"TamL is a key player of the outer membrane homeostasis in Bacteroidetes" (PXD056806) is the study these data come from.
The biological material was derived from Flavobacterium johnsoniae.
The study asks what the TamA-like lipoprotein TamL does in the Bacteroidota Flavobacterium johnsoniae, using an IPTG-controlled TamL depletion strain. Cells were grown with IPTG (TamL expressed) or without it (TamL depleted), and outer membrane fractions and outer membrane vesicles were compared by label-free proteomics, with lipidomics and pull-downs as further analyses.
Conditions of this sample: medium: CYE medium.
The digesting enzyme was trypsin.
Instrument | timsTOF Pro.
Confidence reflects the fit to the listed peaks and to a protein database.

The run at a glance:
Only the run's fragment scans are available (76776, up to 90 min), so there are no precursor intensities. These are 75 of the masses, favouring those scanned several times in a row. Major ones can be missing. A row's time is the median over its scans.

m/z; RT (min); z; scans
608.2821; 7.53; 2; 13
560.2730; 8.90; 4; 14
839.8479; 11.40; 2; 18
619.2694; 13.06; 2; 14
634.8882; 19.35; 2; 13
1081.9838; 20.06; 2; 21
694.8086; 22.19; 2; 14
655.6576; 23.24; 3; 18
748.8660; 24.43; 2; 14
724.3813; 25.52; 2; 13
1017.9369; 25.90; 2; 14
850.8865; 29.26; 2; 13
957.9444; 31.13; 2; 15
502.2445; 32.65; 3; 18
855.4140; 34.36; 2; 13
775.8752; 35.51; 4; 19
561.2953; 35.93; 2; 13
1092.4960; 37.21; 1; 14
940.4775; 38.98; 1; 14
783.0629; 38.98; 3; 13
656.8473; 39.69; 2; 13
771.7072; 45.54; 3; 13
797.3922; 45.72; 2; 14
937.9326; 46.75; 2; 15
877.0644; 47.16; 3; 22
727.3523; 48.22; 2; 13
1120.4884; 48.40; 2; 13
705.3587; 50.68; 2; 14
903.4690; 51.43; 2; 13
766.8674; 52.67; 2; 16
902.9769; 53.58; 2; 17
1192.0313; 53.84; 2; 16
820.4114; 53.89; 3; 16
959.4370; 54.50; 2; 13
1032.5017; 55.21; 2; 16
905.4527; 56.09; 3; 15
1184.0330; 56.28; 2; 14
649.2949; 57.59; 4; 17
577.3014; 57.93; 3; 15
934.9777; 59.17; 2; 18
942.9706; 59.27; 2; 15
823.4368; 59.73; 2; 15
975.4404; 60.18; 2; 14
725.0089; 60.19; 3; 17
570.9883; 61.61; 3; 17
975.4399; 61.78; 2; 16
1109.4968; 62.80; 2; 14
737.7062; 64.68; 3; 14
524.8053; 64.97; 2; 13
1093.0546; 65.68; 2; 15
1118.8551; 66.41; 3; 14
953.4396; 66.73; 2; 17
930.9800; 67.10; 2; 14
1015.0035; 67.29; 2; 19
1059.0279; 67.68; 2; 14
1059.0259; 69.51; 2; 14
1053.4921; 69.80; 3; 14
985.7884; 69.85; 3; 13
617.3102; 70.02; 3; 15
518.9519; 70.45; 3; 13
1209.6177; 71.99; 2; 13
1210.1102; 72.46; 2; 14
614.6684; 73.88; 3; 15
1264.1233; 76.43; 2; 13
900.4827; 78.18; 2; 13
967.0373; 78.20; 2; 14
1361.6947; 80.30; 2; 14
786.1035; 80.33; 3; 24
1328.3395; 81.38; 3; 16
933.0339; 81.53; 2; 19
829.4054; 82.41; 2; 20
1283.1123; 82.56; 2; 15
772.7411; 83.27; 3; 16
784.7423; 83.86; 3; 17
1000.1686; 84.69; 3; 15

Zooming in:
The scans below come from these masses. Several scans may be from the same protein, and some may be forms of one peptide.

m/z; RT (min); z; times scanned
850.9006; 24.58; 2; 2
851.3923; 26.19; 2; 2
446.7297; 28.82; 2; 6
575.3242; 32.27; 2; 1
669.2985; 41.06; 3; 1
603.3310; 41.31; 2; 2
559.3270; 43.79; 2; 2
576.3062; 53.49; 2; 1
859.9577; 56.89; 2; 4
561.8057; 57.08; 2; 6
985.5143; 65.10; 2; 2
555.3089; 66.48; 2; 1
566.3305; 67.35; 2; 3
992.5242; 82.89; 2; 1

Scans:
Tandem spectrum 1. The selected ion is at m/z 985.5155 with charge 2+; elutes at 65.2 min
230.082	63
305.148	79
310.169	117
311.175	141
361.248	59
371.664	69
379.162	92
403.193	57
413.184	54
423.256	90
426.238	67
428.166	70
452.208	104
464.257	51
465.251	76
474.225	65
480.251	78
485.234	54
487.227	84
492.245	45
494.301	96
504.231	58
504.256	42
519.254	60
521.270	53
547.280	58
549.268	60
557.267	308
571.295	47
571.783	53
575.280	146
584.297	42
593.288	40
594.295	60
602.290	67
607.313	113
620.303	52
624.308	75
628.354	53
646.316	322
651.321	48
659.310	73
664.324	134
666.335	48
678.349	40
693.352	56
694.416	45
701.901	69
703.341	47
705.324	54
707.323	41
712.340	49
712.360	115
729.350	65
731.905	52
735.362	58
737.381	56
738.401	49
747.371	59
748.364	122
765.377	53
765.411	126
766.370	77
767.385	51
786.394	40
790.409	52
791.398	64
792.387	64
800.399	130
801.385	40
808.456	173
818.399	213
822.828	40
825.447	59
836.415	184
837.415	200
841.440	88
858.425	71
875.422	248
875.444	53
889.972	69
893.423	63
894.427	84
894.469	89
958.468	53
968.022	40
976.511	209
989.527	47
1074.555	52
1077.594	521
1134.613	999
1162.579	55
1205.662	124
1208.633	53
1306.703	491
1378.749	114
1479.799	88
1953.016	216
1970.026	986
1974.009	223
Top candidate: ASYGLTATAGPATNSLAIYK
Certainty: 0.99
Lower-ranked matches: n/a
Protein: SusC-like TonB-dependent receptor (Fjoh_2894, A5FFV0)
Peak identities: b4+ = 379.162, y3+ = 423.256, b5+ = 492.245, y4+ = 494.301, b6-H2O+ = 575.280, b6+ = 593.288, b7-H2O+ = 646.316, b7+ = 664.324, y6+ = 694.416, a8+ = 737.381, b8-H2O+ = 747.371, b8+ = 765.377, y7+ = 808.456, b9-H2O+ = 818.399, b9+ = 836.415, b10-H2O+ = 875.422, b10+ = 893.423, p-H2O++ = 976.511, y10+ = 1077.594, y11+ = 1134.613, b13+ = 1162.579, y12+ = 1205.662, y13+ = 1306.703, p+ = 1970.026

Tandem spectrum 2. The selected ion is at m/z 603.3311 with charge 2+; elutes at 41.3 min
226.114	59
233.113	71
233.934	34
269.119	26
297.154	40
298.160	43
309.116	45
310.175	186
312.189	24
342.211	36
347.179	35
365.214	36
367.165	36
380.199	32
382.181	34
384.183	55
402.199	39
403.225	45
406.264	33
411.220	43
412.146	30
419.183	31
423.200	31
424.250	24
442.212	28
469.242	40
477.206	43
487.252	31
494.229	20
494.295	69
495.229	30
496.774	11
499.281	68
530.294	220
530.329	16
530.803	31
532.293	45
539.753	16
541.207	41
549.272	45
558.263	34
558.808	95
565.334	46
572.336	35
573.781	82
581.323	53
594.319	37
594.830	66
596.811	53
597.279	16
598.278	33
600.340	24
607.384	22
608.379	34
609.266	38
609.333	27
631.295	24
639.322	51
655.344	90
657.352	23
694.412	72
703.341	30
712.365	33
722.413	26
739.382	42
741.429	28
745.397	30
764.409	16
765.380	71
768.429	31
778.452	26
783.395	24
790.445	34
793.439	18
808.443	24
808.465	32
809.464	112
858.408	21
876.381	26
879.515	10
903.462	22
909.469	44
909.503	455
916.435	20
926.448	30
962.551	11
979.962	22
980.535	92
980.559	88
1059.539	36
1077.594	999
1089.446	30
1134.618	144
Against scan 1, this peptide measures about 764.37 Da lighter. The peaks in common include scan 1's y4+, y6+, y7+, y10+ and y11+.
Top candidate: AGPATNSLAIYK
Certainty: 0.99
Lower-ranked matches: n/a
Protein: SusC-like TonB-dependent receptor (Fjoh_2894, A5FFV0)
Peak identities: b4+ = 297.154, y2+ = 310.175, b5-H2O+ = 380.199, b6-H2O+ = 494.229, y4+ = 494.295, b6-NH3+ = 495.229, y10-H2O++ = 530.294, y11-H2O++ = 558.808, p-H2O++ = 594.319, y5+ = 607.384, y6+ = 694.412, b8+ = 712.365, b9-H2O+ = 765.380, b9+ = 783.395, y7-H2O+ = 790.445, y7+ = 808.465, y8+ = 909.503, y9+ = 980.535, b11+ = 1059.539, y10+ = 1077.594, y11+ = 1134.618

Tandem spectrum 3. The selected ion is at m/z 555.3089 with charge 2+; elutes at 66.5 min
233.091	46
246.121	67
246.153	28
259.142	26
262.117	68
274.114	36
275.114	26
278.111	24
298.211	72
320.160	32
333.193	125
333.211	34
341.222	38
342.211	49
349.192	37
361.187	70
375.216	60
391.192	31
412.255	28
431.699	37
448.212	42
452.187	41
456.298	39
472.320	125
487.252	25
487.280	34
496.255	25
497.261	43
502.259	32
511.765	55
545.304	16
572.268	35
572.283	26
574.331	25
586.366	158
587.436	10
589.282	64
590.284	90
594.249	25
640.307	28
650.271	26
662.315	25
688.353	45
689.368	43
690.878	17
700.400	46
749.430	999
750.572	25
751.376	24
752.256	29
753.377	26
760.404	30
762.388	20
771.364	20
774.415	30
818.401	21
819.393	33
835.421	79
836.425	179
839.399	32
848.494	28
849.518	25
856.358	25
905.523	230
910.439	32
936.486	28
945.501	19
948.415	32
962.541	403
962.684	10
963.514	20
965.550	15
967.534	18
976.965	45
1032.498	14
Top candidate: FGGVYNILAR
Certainty: 0.99
Lower-ranked matches: n/a
Protein: SusC-like TonB-dependent receptor (Fjoh_2894, A5FFV0)
Peak identities: y2+ = 246.153, b3+ = 262.117, int. YN = 278.111, int. ILA = 298.211, int. GVY = 320.160, a4+ = 333.193, y3-NH3+ = 342.211, b4+ = 361.187, y6++ = 375.216, int. NILA = 412.255, y4+ = 472.320, y5+ = 586.366, y6+ = 749.430, b7+ = 751.376, y7+ = 848.494, y8+ = 905.523, y9-NH3+ = 945.501, y9+ = 962.541

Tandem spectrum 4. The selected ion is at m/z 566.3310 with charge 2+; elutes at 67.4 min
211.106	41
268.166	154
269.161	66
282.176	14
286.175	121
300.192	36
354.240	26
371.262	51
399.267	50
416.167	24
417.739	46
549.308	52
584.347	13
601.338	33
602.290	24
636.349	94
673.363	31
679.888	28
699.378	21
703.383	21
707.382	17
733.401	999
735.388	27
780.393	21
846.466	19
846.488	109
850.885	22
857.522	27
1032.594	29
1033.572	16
Top candidate: VSVLPSGGFLR
Certainty: 0.99
Lower-ranked matches: n/a
Protein: SusC-like TonB-dependent receptor (Fjoh_2894, A5FFV0)
Peak identities: b3-H2O+ = 268.166, b3+ = 286.175, int. SVL = 300.192, b4+ = 399.267, y5+ = 549.308, y6+ = 636.349, y7+ = 733.401, y8+ = 846.488, y10+ = 1032.594

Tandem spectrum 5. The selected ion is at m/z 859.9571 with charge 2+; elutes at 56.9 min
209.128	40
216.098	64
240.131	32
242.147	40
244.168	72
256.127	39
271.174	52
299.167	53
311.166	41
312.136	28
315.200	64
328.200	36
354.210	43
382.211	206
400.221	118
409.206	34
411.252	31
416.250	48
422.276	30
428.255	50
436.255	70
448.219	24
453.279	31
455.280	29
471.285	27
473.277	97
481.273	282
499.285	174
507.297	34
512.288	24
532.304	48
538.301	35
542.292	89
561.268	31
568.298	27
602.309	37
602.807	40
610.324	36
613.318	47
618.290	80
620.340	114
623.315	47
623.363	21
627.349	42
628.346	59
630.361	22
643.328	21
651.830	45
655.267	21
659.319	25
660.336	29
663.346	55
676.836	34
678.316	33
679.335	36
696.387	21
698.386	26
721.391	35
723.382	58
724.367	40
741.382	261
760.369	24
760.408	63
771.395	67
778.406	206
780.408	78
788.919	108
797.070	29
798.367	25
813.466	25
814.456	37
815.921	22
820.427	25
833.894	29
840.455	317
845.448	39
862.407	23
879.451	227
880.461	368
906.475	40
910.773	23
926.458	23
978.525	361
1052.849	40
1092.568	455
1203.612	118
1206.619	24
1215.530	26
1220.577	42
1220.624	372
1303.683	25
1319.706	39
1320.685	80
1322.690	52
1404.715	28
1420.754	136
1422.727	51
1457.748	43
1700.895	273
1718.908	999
Top candidate: AAGVTVQNVTGTFGTAPK
Certainty: 0.99
Lower-ranked matches: n/a
Protein: SusC-like TonB-dependent receptor (Fjoh_2894, A5FFV0)
Peak identities: y2+ = 244.168, a4+ = 271.174, b4+ = 299.167, y3+ = 315.200, b5-H2O+ = 382.211, b5+ = 400.221, y4+ = 416.250, y5+ = 473.277, b6-H2O+ = 481.273, b6+ = 499.285, y12-NH3++ = 602.309, y12-NH3++ 13C = 602.807, b7-NH3+ = 610.324, y6+ = 620.340, b7+ = 627.349, y13-NH3++ = 651.830, y7+ = 721.391, b8-H2O+ = 723.382, b8-NH3+ = 724.367, b8+ = 741.382, y15++ = 760.408, y8+ = 778.406, y16-NH3++ = 780.408, y16++ = 788.919, y17-NH3++ = 815.921, b9+ = 840.455, y9+ = 879.451, y10+ = 978.525, y11+ = 1092.568, y12-NH3+ = 1203.612, y12+ = 1220.624, b14+ = 1303.683, y13+ = 1319.706, b15+ = 1404.715, y14+ = 1420.754, b16-H2O+ = 1457.748, p+ = 1718.908

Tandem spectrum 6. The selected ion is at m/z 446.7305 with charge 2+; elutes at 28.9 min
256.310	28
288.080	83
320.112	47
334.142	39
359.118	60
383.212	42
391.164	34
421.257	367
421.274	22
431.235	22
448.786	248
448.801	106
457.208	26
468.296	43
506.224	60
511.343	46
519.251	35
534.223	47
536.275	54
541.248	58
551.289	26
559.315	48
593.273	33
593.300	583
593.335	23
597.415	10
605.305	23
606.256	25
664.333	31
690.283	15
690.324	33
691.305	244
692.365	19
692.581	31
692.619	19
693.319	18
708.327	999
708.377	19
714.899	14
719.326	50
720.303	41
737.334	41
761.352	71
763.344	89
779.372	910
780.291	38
Top candidate: IADGDFVR
Certainty: 0.99
Lower-ranked matches: n/a
Protein: SusC-like TonB-dependent receptor (Fjoh_2894, A5FFV0)
Peak identities: int. DGD = 288.080, int. ADGD = 359.118, y3+ = 421.257, y4-NH3+ = 519.251, y4+ = 536.275, y5+ = 593.300, y6-H2O+ = 690.324, y6-NH3+ = 691.305, y6+ = 708.327, y7-H2O+ = 761.352, y7+ = 779.372

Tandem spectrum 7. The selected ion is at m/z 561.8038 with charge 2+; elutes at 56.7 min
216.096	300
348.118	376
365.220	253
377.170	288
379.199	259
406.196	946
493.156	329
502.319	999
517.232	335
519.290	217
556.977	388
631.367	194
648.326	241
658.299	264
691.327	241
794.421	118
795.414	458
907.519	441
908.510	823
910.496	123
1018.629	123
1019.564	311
Top candidate: SQLYEIELK
Certainty: 0.99
Lower-ranked matches: n/a
Protein: Peptide chain release factor 2 (prfB, A0A1J7BT02)
Peak identities: b2+ = 216.096, int. LYE = 406.196, y4+ = 502.319, y5+ = 631.367, y6+ = 794.421, y7+ = 907.519

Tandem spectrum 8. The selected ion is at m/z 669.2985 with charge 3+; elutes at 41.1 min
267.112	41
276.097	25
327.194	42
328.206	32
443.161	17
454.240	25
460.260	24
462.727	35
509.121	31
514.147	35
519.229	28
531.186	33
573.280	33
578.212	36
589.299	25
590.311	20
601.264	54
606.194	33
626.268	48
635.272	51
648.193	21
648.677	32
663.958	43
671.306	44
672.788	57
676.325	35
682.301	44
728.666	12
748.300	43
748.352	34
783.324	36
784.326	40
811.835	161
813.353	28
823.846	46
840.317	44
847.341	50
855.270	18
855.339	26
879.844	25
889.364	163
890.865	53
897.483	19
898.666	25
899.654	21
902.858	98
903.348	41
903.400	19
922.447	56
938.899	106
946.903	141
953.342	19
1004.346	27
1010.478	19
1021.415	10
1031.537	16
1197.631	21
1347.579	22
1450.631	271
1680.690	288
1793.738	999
Top candidate: IVNGGDSYYDFGEERER
Certainty: 0.99
Lower-ranked matches: n/a
Protein: SusC-like TonB-dependent receptor (Fjoh_2894, A5FFV0)
Peak identities: y3+ = 460.260, y8++ = 519.229, y4+ = 589.299, b7-NH3+ = 626.268, y10++ = 682.301, y12++ = 783.324, y13++ = 811.835, y7+ = 922.447, y16++ = 946.903, y11+ = 1450.631, y15+ = 1793.738

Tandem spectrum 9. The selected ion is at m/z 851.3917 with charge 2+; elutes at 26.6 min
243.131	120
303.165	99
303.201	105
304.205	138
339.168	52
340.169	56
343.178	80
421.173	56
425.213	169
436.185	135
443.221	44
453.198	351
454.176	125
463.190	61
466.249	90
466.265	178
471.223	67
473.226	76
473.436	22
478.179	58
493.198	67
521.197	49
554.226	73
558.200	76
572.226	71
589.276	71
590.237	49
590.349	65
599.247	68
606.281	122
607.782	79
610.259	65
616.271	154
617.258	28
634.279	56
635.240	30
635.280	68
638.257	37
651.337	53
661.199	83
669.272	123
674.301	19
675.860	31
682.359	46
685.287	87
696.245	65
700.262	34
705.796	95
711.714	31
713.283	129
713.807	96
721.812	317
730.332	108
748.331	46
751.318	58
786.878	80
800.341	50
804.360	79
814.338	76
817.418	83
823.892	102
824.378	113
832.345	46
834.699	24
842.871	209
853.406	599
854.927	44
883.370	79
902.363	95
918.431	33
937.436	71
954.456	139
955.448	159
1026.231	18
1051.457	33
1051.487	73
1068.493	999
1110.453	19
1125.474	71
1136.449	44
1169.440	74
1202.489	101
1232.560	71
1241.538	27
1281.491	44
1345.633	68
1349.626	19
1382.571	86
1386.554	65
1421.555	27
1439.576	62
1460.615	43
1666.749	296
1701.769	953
Top candidate: EINNYNTSN[+0.9840]GQYGVK
Certainty: 0.95
Lower-ranked matches: n/a
Protein: SusC-like TonB-dependent receptor (Fjoh_2894, A5FFV0)
Peak identities: b2+ = 243.131, y3+ = 303.201, b3-H2O+ = 339.168, a4+ = 443.221, y4+ = 466.265, b4+ = 471.223, y11-NH3++ = 607.782, y11++ = 616.271, b5-NH3+ = 617.258, b5+ = 634.279, y6+ = 651.337, y13-NH3++ = 721.812, y13++ = 730.332, b6+ = 748.331, y14++ = 786.878, b7-NH3+ = 832.345, p-NH3++ = 842.871, y8+ = 853.406, y9-NH3+ = 937.436, y9+ = 954.456, y10-NH3+ = 1051.457, y10+ = 1068.493, b12-NH3+ = 1382.571, b13-NH3+ = 1439.576, p+ = 1701.769

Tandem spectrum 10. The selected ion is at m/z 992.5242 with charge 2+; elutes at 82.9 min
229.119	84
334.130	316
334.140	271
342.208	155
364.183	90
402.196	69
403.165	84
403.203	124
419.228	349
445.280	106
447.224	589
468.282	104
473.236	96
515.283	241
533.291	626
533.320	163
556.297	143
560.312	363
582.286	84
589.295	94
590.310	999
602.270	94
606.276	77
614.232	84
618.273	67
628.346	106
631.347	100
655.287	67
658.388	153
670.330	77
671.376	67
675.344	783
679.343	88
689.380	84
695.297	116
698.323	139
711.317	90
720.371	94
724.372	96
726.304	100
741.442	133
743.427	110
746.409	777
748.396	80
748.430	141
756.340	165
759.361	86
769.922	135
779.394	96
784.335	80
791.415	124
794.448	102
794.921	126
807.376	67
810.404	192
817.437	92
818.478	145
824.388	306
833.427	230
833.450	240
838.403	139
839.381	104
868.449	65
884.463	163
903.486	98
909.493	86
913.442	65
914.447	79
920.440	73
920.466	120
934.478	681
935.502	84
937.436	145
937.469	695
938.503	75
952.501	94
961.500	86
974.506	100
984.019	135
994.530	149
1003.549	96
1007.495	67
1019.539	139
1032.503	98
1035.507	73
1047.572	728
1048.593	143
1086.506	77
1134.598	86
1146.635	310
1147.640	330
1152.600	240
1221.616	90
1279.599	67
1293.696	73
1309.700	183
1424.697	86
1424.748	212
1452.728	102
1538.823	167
Top candidate: AFDLIDYVITSGVGGESIK
Certainty: 0.99
Lower-ranked matches: n/a
Protein: SusC-like TonB-dependent receptor (Fjoh_2894, A5FFV0)
Peak identities: int. DL = 229.119, b3+ = 334.140, a4+ = 419.228, b4+ = 447.224, y5-H2O+ = 515.283, y5+ = 533.291, b5+ = 560.312, y6+ = 590.310, y7-H2O+ = 671.376, b6+ = 675.344, y7+ = 689.380, y8+ = 746.409, a7+ = 810.404, y16-NH3++ = 817.437, y9+ = 833.427, b7+ = 838.403, y10+ = 934.478, b8+ = 937.469, p-NH3++ = 984.019, y11+ = 1047.572, y12+ = 1146.635, y12+ 13C = 1147.640, y13+ = 1309.700, y14+ = 1424.748

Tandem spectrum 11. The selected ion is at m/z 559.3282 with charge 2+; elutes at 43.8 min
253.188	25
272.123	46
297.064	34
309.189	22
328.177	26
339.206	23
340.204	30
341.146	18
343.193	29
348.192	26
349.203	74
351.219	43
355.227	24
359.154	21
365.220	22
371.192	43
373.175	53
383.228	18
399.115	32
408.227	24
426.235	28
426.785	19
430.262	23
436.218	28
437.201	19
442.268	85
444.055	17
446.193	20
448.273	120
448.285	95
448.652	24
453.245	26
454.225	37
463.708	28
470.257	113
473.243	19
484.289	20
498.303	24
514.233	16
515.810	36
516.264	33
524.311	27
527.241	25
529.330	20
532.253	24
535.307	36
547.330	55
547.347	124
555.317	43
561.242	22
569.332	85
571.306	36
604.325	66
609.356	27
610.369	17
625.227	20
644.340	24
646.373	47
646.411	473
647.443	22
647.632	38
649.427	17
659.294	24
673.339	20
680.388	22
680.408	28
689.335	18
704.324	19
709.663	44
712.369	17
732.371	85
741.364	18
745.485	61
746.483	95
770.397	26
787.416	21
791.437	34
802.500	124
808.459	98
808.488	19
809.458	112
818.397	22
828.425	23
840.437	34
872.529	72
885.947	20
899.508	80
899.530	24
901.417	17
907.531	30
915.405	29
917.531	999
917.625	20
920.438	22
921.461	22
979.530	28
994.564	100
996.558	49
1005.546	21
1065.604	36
Top candidate: SLN[+0.9840]GVVVVTTK
Certainty: 0.99
Lower-ranked matches: n/a
Protein: SusC-like TonB-dependent receptor (Fjoh_2894, A5FFV0)
Peak identities: int. N[+0.9840]GV = 272.123, y3+ = 349.203, int. N[+0.9840]GVV = 371.192, b4+ = 373.175, y4-H2O+ = 430.262, y4+ = 448.273, b5-H2O+ = 454.225, y10++ = 515.810, y5-H2O+ = 529.330, y5+ = 547.347, b6+ = 571.306, y6+ = 646.411, y7+ = 745.485, y8+ = 802.500, y9-H2O+ = 899.530, y9+ = 917.531

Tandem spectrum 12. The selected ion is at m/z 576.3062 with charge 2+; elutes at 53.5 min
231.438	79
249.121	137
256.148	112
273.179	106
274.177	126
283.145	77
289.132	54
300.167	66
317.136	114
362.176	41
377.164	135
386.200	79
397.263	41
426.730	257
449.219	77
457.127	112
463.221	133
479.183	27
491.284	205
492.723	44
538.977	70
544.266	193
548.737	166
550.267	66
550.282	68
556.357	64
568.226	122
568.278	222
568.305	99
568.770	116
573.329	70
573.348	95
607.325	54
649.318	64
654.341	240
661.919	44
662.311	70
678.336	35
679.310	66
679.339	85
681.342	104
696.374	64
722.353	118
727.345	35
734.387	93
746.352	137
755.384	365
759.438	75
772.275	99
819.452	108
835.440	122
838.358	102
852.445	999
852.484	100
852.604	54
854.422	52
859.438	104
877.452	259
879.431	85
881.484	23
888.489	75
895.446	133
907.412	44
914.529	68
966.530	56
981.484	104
Top candidate: WLPTYTVSGK
Certainty: 0.90
Lower-ranked matches: n/a
Protein: SusC-like TonB-dependent receptor (Fjoh_2894, A5FFV0)
Peak identities: b2+ = 300.167, y8++ = 426.730, y5+ = 491.284, int. PTYTVS = 649.318, y6+ = 654.341, y7+ = 755.384, y8+ = 852.445

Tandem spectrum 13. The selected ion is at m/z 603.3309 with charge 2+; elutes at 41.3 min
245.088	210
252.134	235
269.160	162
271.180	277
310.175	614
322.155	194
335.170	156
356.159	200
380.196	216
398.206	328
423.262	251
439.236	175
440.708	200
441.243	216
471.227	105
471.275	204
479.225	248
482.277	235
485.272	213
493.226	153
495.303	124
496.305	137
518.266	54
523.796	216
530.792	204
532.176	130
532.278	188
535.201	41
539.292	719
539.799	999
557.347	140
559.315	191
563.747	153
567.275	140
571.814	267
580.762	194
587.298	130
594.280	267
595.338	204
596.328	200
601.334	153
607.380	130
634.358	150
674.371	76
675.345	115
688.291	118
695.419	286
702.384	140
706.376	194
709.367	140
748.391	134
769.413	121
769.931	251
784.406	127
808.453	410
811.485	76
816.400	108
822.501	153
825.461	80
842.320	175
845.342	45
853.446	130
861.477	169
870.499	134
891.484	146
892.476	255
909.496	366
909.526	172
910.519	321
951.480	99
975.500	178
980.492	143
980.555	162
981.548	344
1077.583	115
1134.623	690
The same precursor as scan 2 and at about the same time. The peaks in common include scan 2's y2+, y5+, y7+, y8+, y9+, y10+ and y11+.
Top candidate: AGPATNSLAIYK
Certainty: 0.99
Lower-ranked matches: n/a
Protein: SusC-like TonB-dependent receptor (Fjoh_2894, A5FFV0)
Peak identities: y2+ = 310.175, b5-H2O+ = 380.196, b5+ = 398.206, y3+ = 423.262, y10-NH3++ = 530.792, y10++ = 539.292, y5+ = 607.380, y7+ = 808.453, y8-H2O+ = 891.484, y8-NH3+ = 892.476, y8+ = 909.496, y9+ = 980.555, y10+ = 1077.583, y11+ = 1134.623

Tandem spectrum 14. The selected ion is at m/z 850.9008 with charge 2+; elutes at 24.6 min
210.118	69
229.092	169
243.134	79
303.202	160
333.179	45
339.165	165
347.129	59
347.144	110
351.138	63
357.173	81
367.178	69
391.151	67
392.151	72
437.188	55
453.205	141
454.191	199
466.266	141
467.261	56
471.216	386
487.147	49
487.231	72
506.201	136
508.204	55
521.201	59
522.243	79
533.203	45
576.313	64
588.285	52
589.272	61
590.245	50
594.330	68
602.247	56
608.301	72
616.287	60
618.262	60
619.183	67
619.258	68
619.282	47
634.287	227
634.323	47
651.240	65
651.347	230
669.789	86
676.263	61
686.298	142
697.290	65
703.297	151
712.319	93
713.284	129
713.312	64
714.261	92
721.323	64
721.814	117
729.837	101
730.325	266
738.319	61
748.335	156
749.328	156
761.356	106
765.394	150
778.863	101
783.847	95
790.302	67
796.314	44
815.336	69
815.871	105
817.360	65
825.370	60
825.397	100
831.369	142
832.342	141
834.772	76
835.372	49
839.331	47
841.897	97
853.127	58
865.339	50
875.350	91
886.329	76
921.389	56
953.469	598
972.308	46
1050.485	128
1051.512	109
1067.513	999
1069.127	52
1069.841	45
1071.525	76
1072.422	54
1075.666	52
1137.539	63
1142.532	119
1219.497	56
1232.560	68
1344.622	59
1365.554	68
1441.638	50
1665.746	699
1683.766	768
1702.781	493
Compared with scan 9, this peptide measures about 0.98 Da lighter. Shared peaks include that scan's b2+, b4+, b5+, b6+, y3+, y4+ and y6+. Moved by the same mass, divided by the ion's charge: that scan's y9+ to 953.469, y10+ to 1067.513, y13++ to 729.837.
Top candidate: EINNYNTSNGQYGVK
Certainty: 0.99
Lower-ranked matches: n/a
Protein: SusC-like TonB-dependent receptor (Fjoh_2894, A5FFV0)
Peak identities: b2+ = 243.134, y3+ = 303.202, b3-H2O+ = 339.165, b3+ = 357.173, b4-H2O+ = 453.205, b4-NH3+ = 454.191, y4+ = 466.266, b4+ = 471.216, int. NNYN = 506.201, y5+ = 594.330, b5+ = 634.287, y6-NH3+ = 634.323, y6+ = 651.347, y13-NH3++ = 721.323, y13++ = 729.837, b6-H2O+ = 730.325, b6+ = 748.335, y7+ = 765.394, b7-H2O+ = 831.369, b7-NH3+ = 832.342, p-H2O++ = 841.897, y9+ = 953.469, y10-NH3+ = 1050.485, y10+ = 1067.513, y12+ = 1344.622, y13-NH3+ = 1441.638

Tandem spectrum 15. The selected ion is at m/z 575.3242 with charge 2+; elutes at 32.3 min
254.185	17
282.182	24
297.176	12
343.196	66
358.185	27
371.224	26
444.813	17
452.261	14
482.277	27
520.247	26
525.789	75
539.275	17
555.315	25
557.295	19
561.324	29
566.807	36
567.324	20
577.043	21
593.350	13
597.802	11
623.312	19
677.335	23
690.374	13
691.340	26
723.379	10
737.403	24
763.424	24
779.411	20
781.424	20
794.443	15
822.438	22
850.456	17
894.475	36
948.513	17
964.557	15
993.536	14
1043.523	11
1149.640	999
Top candidate: VSLAADVYRR
Certainty: 0.99
Lower-ranked matches: n/a
Protein: SusC-like TonB-dependent receptor (Fjoh_2894, A5FFV0)
Peak identities: b3-H2O+ = 282.182, b4+ = 371.224, y8++ = 482.277, y9++ = 525.789, b6-H2O+ = 539.275, b6+ = 557.295, p-NH3++ = 566.807, y4+ = 593.350, y5-H2O+ = 690.374, y5-NH3+ = 691.340, y6+ = 779.411, y7+ = 850.456, p+ = 1149.640

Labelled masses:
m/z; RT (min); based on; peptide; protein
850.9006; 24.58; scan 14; EINNYNTSNGQYGVK; SusC-like TonB-dependent receptor (A5FFV0)
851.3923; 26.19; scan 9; EINNYNTSN[+0.9840]GQYGVK; SusC-like TonB-dependent receptor (A5FFV0)
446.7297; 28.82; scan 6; IADGDFVR; SusC-like TonB-dependent receptor (A5FFV0)
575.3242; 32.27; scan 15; VSLAADVYRR; SusC-like TonB-dependent receptor (A5FFV0)
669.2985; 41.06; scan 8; IVNGGDSYYDFGEERER; SusC-like TonB-dependent receptor (A5FFV0)
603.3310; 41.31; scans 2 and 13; AGPATNSLAIYK; SusC-like TonB-dependent receptor (A5FFV0)
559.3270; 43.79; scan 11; SLN[+0.9840]GVVVVTTK; SusC-like TonB-dependent receptor (A5FFV0)
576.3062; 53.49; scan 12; WLPTYTVSGK; SusC-like TonB-dependent receptor (A5FFV0)
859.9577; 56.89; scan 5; AAGVTVQNVTGTFGTAPK; SusC-like TonB-dependent receptor (A5FFV0)
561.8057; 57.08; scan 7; SQLYEIELK; prfB
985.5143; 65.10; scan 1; ASYGLTATAGPATNSLAIYK; SusC-like TonB-dependent receptor (A5FFV0)
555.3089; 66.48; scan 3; FGGVYNILAR; SusC-like TonB-dependent receptor (A5FFV0)
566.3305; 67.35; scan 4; VSVLPSGGFLR; SusC-like TonB-dependent receptor (A5FFV0)
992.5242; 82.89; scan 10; AFDLIDYVITSGVGGESIK; SusC-like TonB-dependent receptor (A5FFV0)

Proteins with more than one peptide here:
- Scans 1, 2, 3, 4, 5, 6, 8, 9, 10, 11, 12, 13, 14 and 15: 12 peptides of SusC-like TonB-dependent receptor (Fjoh_2894, A5FFV0). These scans cover residues 264-281, 356-366, 424-448, 689-699, 767-783, 821-830, 852-871, 918-927, 929-947 and 1160-1167 of its 1237 residues.